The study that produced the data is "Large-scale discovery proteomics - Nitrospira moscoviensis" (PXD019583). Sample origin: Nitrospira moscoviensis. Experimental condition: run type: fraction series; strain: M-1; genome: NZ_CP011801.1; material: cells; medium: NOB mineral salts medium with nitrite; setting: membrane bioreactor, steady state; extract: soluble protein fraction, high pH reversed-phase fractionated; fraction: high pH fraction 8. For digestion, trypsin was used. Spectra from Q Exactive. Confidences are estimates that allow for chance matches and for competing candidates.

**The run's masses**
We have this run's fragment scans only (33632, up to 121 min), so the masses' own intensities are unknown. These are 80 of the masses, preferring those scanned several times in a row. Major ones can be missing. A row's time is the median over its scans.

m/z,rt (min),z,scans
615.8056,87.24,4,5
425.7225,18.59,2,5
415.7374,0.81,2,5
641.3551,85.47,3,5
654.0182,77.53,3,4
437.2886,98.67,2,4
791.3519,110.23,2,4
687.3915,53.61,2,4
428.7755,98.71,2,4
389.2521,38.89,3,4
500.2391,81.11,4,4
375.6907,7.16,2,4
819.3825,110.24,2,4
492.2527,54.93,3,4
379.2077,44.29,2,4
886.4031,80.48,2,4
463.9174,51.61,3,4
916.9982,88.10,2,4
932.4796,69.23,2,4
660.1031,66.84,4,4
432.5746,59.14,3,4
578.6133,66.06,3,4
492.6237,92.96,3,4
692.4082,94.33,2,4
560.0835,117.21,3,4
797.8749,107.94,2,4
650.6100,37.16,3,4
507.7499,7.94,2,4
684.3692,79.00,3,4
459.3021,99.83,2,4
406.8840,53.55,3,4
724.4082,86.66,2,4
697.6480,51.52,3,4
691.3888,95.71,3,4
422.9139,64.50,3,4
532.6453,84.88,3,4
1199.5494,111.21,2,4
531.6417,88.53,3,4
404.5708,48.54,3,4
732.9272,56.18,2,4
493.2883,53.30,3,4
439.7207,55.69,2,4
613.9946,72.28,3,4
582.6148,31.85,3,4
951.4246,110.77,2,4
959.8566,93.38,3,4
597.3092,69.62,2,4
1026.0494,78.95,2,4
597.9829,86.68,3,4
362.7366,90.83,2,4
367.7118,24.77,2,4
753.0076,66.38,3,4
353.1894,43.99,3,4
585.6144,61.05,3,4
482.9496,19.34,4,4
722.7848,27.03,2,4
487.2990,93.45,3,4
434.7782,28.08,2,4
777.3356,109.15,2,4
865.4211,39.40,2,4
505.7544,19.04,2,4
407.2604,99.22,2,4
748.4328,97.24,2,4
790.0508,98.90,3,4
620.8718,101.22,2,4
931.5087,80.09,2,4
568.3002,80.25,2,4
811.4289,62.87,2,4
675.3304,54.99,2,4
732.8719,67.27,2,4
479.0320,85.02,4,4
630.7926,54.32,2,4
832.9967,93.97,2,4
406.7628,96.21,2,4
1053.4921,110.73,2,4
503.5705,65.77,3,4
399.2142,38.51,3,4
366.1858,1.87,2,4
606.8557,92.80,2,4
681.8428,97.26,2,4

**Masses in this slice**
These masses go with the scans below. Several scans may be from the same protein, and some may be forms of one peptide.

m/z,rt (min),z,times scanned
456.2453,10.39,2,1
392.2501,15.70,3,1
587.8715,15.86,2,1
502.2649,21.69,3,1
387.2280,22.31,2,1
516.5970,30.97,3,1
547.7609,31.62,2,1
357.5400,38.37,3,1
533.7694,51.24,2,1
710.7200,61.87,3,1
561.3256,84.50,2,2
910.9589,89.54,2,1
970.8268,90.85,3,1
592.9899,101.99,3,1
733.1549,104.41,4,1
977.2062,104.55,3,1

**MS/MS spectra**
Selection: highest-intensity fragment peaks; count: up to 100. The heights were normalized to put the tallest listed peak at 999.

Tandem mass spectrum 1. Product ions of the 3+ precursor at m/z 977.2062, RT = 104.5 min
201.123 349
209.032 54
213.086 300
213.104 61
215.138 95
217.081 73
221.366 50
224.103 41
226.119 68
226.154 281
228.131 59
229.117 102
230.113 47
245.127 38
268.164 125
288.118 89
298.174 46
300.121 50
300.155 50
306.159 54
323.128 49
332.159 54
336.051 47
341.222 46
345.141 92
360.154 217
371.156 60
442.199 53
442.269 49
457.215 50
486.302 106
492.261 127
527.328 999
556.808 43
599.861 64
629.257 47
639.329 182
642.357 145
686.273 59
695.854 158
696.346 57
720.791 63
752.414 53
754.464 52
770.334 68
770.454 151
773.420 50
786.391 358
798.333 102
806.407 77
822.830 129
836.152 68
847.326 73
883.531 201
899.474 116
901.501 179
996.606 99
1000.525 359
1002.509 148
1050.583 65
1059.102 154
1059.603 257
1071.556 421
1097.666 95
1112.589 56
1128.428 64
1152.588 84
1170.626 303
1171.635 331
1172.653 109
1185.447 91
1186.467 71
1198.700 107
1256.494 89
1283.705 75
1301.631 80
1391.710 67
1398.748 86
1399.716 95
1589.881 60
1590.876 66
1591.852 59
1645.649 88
Potential peptides:
1) EVPDFPKPGILFYDITTLLKDPAALR	fairly confident, 90%
Peak labels: y5 = 527.328, y6 = 642.357, y7 = 770.454, y8 = 883.531, y8^2+ = 442.269, y9 = 996.606, y10 = 1097.666, y11 = 1198.700, y11^2+ = 599.861, y14 = 1589.881, y19^2+ = 1059.102, b2 = 229.117, y19-NH3^2+ = 1050.583, a2 = 201.123, a3 = 298.174, internal PGI = 268.164, internal PDF = 360.154, y19^2+ iso1 = 1059.603, y14 iso1 = 1590.876
Apparently also in the isolation window: ATSEAGSGHPSSC(cam)ASAADIVATLFFSVMR/3 at m/z 976.46, with y2 = 306.159, y4 = 492.261, y5 = 639.329, y6 = 786.391, b9 = 798.333, y7 = 899.474, y8 = 1000.525, y9 = 1071.556, y10 = 1170.626, y11 = 1283.705, y12 = 1398.748

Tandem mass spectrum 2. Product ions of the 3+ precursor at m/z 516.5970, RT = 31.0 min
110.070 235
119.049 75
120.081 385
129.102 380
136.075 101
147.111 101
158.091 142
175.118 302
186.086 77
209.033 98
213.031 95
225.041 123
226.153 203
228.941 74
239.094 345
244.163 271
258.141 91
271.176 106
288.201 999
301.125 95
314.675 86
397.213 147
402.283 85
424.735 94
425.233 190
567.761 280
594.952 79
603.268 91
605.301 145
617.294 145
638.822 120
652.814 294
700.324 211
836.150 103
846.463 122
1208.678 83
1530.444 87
Potential peptides:
1) ARELDDYRDVAPK	fairly confident, 90%
Peak labels: y1 = 147.111, y2 = 244.163, y7^2+ = 424.735, b6 = 700.324, b9^2+ = 567.761, b10^2+ = 617.294, b11^2+ = 652.814, y1-H2O = 129.102, y2-H2O = 226.153, imm. Y = 136.075

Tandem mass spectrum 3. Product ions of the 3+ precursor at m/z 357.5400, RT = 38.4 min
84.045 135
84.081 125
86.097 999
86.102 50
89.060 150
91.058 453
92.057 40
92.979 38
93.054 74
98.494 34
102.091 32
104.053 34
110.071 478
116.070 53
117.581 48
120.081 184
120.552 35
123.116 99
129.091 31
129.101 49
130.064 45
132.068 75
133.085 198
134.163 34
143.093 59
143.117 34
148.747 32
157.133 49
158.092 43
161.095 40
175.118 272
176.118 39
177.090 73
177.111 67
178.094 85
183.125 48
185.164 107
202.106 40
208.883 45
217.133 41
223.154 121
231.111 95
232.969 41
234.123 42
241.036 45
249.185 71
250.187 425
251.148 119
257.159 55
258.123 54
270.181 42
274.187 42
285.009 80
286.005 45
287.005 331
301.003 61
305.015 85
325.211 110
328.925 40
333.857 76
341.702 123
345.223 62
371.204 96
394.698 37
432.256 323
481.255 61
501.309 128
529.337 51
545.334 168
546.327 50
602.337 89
Potential peptides:
1) QFLHISAVR	confident, 99%
Peak labels: y1 = 175.118, y2 = 274.187, y3 = 345.223, y4 = 432.256, y5 = 545.334, y6^2+ = 341.702, y1-NH3 = 158.092, y2-NH3 = 257.159, b2-H2O = 258.123, b3-H2O = 371.204, imm. Q-NH3 = 84.045, imm. L/I = 86.097, imm. H = 110.071, imm. F = 120.081

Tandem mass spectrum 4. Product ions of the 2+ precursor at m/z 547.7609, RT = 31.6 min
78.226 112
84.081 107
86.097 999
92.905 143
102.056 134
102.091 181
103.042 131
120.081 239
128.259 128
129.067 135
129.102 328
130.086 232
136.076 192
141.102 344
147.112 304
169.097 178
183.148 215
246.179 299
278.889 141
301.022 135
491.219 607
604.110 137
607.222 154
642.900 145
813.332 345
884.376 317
Potential peptides:
1) LPADC(cam)YEVK	confident, 99%
Peak labels: y1 = 147.112, y2 = 246.179, y6 = 813.332, y7 = 884.376, y8^2+ = 491.219, y1-H2O = 129.102, y1-NH3 = 130.086, a2 = 183.148, internal PA-CO = 141.102, internal PA = 169.097, imm. K-NH3 = 84.081, imm. L/I = 86.097, imm. E = 102.056, imm. Y = 136.076

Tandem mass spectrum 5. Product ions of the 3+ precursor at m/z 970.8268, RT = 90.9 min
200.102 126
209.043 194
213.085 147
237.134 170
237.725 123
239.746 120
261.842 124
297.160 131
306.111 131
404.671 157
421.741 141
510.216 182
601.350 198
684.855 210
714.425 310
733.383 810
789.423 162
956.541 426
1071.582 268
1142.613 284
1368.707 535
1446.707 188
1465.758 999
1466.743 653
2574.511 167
Potential peptides:
1) NAAGNDPDVHVLQLPPEADLELNALQR selected as M+1	fairly confident, 85%
Peak labels: y5 = 601.350, y6 = 714.425, y8 = 956.541, y9 = 1071.582, y10 = 1142.613, y12 = 1368.707, y12^2+ = 684.855, y13 = 1465.758, y13^2+ = 733.383, internal AAG = 200.102, internal DP = 213.085, internal VH = 237.134, internal PPEAD = 510.216

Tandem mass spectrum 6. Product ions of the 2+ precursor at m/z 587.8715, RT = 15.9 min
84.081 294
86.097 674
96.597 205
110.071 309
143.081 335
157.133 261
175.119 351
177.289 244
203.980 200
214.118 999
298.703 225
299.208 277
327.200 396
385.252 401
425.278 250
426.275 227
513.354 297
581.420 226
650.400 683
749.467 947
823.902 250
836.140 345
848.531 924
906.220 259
Potential peptides:
1) AAAIVVHKPLR	confident, 99%
Peak labels: y1 = 175.119, y3 = 385.252, y4 = 513.354, y5 = 650.400, y6 = 749.467, y7 = 848.531, b2 = 143.081, b3 = 214.118, b4 = 327.200, b5 = 426.275, a4 = 299.208, imm. K-NH3 = 84.081, imm. L/I = 86.097, imm. H = 110.071

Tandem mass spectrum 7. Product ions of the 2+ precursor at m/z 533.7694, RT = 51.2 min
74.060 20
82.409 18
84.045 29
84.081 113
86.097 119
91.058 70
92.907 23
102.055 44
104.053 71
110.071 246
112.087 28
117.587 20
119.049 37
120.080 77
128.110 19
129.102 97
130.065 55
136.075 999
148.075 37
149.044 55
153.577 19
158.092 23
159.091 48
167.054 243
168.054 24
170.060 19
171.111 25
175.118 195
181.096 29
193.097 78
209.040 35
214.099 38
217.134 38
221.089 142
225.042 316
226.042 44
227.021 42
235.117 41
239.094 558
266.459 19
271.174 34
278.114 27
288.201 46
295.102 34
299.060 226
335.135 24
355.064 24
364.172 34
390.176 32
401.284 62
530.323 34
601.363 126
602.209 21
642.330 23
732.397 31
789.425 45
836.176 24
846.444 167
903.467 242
Potential peptides:
1) YGGGMAEILR	confident, 99%
Peak labels: y1 = 175.118, y2 = 288.201, y3 = 401.284, y4 = 530.323, y5 = 601.363, y6 = 732.397, y7 = 789.425, y8 = 846.444, y9 = 903.467, b2 = 221.089, b3 = 278.114, b4 = 335.135, y1-NH3 = 158.092, y2-NH3 = 271.174, a2 = 193.097, imm. E-H2O = 84.045, imm. L/I = 86.097, imm. E = 102.055, imm. M = 104.053, imm. R-NH3 = 112.087, imm. Y = 136.075

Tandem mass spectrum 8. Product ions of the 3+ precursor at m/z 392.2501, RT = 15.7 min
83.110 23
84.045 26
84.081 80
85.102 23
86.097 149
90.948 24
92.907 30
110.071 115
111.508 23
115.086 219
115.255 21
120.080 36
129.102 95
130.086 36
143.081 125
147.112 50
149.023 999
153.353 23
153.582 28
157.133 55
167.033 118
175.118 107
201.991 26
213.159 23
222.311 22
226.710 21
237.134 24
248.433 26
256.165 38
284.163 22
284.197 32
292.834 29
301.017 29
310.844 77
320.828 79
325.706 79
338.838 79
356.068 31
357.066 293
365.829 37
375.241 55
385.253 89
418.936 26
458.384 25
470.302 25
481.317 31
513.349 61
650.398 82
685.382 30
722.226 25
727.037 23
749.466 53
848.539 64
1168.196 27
The same neutral mass as scan 6, in a different charge state and at about the same time. Recurring here: scan 6's b2, y1, y3, y4, y5, y6 and y7.
Potential peptides:
1) AAAIVVHKPLR	confident, 99%
Peak labels: y1 = 175.118, y3 = 385.253, y4 = 513.349, y5 = 650.398, y5^2+ = 325.706, y6 = 749.466, y6^2+ = 375.241, y7 = 848.539, y8^2+ = 481.317, b2 = 143.081, a2 = 115.086, internal AAI = 256.165, internal AIV = 284.197, imm. K-NH3 = 84.081, imm. L/I = 86.097, imm. H = 110.071

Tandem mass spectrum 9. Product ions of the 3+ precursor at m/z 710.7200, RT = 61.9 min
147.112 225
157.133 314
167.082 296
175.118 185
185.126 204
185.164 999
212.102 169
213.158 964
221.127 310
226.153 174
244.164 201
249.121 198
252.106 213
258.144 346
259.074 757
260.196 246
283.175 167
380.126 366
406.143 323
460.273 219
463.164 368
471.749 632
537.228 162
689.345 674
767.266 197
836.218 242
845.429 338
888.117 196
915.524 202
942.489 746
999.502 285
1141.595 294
Potential peptides:
1) LVLAGGGVAHNPEGEAVVAEIK	fairly confident, 90%
Peak labels: y1 = 147.112, y2 = 260.196, y4 = 460.273, y11 = 1141.595, b2 = 213.158, a2 = 185.164
Apparently also in the isolation window: QM(ox)FGPGVDNAIEK/2 at m/z 711.34, with y6 = 689.345, y8 = 845.429, y9 = 942.489, y10 = 999.502

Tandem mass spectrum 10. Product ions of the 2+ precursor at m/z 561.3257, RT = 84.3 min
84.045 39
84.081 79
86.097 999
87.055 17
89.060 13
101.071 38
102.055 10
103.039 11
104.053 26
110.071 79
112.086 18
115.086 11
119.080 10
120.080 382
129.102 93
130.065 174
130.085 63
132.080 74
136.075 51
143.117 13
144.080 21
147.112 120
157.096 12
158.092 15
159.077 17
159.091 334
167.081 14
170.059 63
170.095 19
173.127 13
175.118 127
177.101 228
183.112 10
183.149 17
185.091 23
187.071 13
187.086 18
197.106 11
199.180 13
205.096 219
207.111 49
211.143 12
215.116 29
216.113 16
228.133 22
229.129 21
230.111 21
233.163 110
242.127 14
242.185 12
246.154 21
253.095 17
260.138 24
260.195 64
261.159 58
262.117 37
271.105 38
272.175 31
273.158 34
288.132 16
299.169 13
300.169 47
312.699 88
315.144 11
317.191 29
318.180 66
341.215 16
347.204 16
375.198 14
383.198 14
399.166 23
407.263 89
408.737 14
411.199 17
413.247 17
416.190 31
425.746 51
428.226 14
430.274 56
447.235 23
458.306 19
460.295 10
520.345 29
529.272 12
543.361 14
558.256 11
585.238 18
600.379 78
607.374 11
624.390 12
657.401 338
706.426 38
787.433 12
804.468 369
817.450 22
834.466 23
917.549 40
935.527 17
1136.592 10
Potential peptides:
1) GFIFGGILAAR	confident, 99%
Peak labels: y1 = 175.118, y2 = 246.154, y3 = 317.191, y4 = 430.274, y5 = 543.361, y6 = 600.379, y7 = 657.401, y8 = 804.468, y9 = 917.549, b2 = 205.096, b3 = 318.180, y1-NH3 = 158.092, y2-NH3 = 229.129, y4-NH3 = 413.247, b2-H2O = 187.086, b3-H2O = 300.169, b4-H2O = 447.235, a2 = 177.101, internal GGI = 228.133, internal FI-CO = 233.163, internal FI = 261.159, internal FGG = 262.117, internal GGIL = 341.215, internal IFGG = 375.198, imm. L/I = 86.097, imm. R-NH3 = 112.086, imm. F = 120.080

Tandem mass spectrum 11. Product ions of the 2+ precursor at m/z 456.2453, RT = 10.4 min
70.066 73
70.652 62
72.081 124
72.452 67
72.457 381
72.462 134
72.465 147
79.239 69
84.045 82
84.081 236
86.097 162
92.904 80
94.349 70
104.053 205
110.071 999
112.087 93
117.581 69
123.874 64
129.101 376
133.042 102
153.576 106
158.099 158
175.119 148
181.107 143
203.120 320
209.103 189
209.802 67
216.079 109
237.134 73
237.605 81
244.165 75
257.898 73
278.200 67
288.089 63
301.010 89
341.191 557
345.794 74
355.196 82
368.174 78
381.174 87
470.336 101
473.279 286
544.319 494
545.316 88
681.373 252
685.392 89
Potential peptides:
1) MVHALQGR	confident, 99%
Peak labels: y1 = 175.119, y4 = 473.279, y5 = 544.319, y6 = 681.373, y6^2+ = 341.191, b3 = 368.174, a2 = 203.120, internal HA-CO = 181.107, internal HA = 209.103, internal VH = 237.134, imm. V = 72.081, imm. Q-NH3 = 84.045, imm. L/I = 86.097, imm. M = 104.053, imm. H = 110.071, imm. R-NH3 = 112.087

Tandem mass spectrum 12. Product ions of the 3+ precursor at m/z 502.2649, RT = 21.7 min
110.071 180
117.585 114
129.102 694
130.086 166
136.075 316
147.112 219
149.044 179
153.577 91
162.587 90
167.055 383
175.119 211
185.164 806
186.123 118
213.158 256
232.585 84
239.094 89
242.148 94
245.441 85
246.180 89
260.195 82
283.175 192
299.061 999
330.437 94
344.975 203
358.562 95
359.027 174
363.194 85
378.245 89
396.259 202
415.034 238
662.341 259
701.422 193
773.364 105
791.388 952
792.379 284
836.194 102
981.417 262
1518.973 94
Potential peptides:
1) KPGKLPADC(cam)YEVK	fairly confident, 90%
Peak labels: y1 = 147.112, y2 = 246.180, y8 = 981.417, b3 = 283.175, y1-H2O = 129.102, y1-NH3 = 130.086, imm. Y = 136.075

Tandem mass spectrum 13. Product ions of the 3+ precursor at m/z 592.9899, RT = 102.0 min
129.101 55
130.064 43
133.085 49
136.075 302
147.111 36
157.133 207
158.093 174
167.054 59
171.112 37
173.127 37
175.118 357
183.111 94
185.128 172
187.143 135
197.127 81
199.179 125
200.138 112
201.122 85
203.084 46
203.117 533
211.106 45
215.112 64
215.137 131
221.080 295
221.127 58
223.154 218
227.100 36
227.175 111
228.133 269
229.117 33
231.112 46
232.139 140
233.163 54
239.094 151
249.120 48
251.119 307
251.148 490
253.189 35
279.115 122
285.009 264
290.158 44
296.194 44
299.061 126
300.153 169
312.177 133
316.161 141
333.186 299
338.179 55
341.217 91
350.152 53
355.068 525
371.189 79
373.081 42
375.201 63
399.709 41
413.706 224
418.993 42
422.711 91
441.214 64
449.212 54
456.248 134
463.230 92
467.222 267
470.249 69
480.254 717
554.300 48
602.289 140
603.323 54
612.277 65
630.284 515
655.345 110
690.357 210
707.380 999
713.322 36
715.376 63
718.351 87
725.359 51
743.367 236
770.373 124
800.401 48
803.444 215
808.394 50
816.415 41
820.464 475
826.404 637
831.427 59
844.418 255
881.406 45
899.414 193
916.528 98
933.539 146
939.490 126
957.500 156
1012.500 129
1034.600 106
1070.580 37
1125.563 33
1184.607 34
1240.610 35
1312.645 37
Potential peptides:
1) HLSEYLTLLNLFTGR	confident, 99%
Peak labels: y1 = 175.118, y2 = 232.139, y3 = 333.186, y4 = 480.254, y6 = 707.380, y7 = 820.464, y8 = 933.539, y9 = 1034.600, b2 = 251.148, b3 = 338.179, b4 = 467.222, b5 = 630.284, b6 = 743.367, b7 = 844.418, b7^2+ = 422.711, b8 = 957.500, b9 = 1070.580, y1-NH3 = 158.093, y2-NH3 = 215.112, y3-NH3 = 316.161, y4-NH3 = 463.230, y6-NH3 = 690.357, y7-NH3 = 803.444, y8-NH3 = 916.528, b4-H2O = 449.212, b5-H2O = 612.277, b6-H2O = 725.359, b7-H2O = 826.404, b7-H2O^2+ = 413.706, b8-H2O = 939.490, b8-H2O^2+ = 470.249, a2 = 223.154, a5 = 602.289, a6 = 715.376, a7 = 816.415, internal LS-CO = 173.127, internal LS-H2O = 183.111, internal LT-CO = 187.143, internal LT-H2O = 197.127, internal LL-CO = 199.179, internal LN-CO = 200.138, internal LS = 201.122, internal LT = 215.137, internal FT-CO = 221.127, internal LL = 227.175, internal LN = 228.133, internal FT-H2O = 231.112, internal FT = 249.120, internal LLN = 341.217, internal NLF = 375.201, imm. Y = 136.075
Apparently also in the isolation window: FMALADLLEDTLEHR/3 at m/z 591.96, with b2 = 279.115, y2 = 312.177, b3 = 350.152, y3 = 441.214, y4 = 554.300, y5 = 655.345, y6 = 770.373, y7 = 899.414, y8 = 1012.500, y10 = 1240.610

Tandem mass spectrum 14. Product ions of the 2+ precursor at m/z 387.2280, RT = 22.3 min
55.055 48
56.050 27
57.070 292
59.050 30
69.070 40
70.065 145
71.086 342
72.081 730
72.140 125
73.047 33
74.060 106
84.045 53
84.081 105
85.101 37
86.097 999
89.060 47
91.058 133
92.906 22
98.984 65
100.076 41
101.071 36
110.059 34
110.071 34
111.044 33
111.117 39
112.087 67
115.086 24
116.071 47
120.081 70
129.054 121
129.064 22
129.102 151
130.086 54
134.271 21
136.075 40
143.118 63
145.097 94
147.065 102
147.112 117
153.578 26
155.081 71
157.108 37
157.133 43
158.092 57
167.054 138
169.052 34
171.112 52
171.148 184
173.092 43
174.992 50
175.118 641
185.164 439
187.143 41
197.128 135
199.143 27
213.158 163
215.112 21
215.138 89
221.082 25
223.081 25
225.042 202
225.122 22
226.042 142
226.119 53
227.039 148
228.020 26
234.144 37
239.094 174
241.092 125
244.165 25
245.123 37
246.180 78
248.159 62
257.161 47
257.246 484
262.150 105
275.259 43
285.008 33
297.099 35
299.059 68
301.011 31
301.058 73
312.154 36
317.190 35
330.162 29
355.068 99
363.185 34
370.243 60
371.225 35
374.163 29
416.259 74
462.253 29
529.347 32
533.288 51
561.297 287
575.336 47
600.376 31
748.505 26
Potential peptides:
1) VIGIESR	tentative, 50%
Peak labels: y1 = 175.118, y2 = 262.150, y5 = 561.297, b2 = 213.158, y1-H2O = 157.108, y1-NH3 = 158.092, y2-NH3 = 245.123, y3-NH3 = 374.163, a2 = 185.164, imm. V = 72.081, imm. E-H2O = 84.045, imm. L/I = 86.097, imm. R-NH3 = 112.087

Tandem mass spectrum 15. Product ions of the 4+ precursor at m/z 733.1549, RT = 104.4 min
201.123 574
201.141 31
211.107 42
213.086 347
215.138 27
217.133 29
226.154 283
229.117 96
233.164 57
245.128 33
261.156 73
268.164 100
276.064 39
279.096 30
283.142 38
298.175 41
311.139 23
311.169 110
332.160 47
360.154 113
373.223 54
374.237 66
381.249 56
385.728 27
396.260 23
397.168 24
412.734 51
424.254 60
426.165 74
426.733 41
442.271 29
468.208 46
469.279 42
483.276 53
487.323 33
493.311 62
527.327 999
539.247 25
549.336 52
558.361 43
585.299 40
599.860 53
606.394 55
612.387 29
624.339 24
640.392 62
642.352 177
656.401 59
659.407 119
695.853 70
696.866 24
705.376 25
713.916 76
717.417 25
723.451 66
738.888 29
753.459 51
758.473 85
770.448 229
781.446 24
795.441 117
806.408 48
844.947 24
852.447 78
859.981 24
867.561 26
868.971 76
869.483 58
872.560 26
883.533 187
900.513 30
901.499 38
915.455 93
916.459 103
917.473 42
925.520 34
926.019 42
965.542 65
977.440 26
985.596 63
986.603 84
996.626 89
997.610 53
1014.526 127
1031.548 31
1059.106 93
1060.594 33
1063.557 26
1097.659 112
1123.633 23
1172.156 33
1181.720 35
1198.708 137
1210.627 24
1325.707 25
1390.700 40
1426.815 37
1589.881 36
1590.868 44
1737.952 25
The same neutral mass as scan 1, in a different charge state and at about the same time. The peaks in common include scan 1's y8, y8^2+, y9, y10, y11, y11^2+, y14 and y19^2+.
Potential peptides:
1) EVPDFPKPGILFYDITTLLKDPAALR	confident, 99%
Peak labels: y5 = 527.327, y6 = 642.352, y7 = 770.448, y7^2+ = 385.728, y8 = 883.533, y8^2+ = 442.271, y9 = 996.626, y10 = 1097.659, y10^2+ = 549.336, y11 = 1198.708, y11^2+ = 599.860, y12^2+ = 656.401, y13 = 1426.815, y13^2+ = 713.916, y14 = 1589.881, y14^2+ = 795.441, y15^2+ = 868.971, y16^2+ = 925.520, y19^2+ = 1059.106, y21^3+ = 781.446, b2 = 229.117, y6-H2O = 624.339, y15-H2O^2+ = 859.981, b2-H2O = 211.107, b10-NH3 = 1063.557, a2 = 201.123, a3 = 298.175, internal PD = 213.086, internal IT = 215.138, internal FP-CO = 217.133, internal PK = 226.154, internal FP = 245.128, internal PGI = 268.164, internal YD = 279.096, internal FY-CO = 283.142, internal FY = 311.139, internal PDF = 360.154, internal FPK = 373.223, internal PGIL = 381.249, internal KPGI = 396.260, internal FYD = 426.165, internal PKPGI = 493.311, internal LFYD = 539.247, internal PDFPK = 585.299, internal PKPGIL = 606.394, y16^2+ iso1 = 926.019
Apparently also in the isolation window: KGLDILC(cam)DVPVNLVTAILGGK/3 at m/z 732.42, with y3 = 261.156, y4 = 374.237, y5 = 487.323, y6 = 558.361, y7 = 659.407, y8 = 758.473, b8 = 915.455, y10 = 985.596, b9 = 1014.526, y12 = 1181.720

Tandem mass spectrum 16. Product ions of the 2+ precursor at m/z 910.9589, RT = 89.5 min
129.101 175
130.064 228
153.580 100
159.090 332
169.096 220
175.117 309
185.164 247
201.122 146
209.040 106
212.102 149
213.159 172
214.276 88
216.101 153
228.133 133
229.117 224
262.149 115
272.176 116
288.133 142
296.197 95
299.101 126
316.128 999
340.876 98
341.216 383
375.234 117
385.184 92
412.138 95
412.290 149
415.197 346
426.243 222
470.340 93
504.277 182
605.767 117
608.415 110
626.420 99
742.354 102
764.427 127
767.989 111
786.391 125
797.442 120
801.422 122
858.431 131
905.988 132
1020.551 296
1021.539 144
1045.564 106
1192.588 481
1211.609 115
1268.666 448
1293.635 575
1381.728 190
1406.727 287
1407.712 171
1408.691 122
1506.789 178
Potential peptides:
1) WEVLTGDQQFLEISR	confident, 99%
Peak labels: y1 = 175.117, y2 = 262.149, y3 = 375.234, y4 = 504.277, y6 = 764.427, y8 = 1020.551, y10 = 1192.588, y11 = 1293.635, y12 = 1406.727, b2 = 316.128, b3 = 415.197, a2 = 288.133, internal VL-CO = 185.164, internal IS = 201.122, internal VL = 213.159, internal EV = 229.117, imm. W = 159.090

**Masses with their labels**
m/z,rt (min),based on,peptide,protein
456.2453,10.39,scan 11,MVHALQGR,treT
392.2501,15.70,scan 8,AAAIVVHKPLR,treT
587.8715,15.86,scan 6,AAAIVVHKPLR,treT
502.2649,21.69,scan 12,KPGKLPADC(cam)YEVK,apt
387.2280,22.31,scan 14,VIGIESR (only a guess),"apt, if the peptide is right"
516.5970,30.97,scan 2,ARELDDYRDVAPK,treT
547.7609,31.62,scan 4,LPADC(cam)YEVK,apt
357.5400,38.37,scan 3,QFLHISAVR,treT
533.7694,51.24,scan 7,YGGGMAEILR,treT
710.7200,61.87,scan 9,LVLAGGGVAHNPEGEAVVAEIK,treT
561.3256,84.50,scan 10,GFIFGGILAAR,apt
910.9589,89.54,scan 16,WEVLTGDQQFLEISR,treT
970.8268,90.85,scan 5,NAAGNDPDVHVLQLPPEADLELNALQR selected as M+1,treT
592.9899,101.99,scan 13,HLSEYLTLLNLFTGR,treT
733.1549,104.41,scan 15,EVPDFPKPGILFYDITTLLKDPAALR,apt
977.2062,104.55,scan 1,EVPDFPKPGILFYDITTLLKDPAALR,apt

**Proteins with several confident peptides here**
- Scans 1, 4, 10, 12 and 15: 4 peptides of Adenine phosphoribosyltransferase (apt, A0A0K2G9E4). These scans cover residues 12-37, 62-72 and 82-94 of its 174 residues. Scan 14 may belong here too.
- Scans 2, 3, 5, 6, 7, 8, 9, 11, 13 and 16: 9 peptides of Trehalose synthase (treT, A0A0K2GH21). These scans cover residues 2-14, 31-49, 64-78, 80-87, 248-307 and 385-399 of its 401 residues.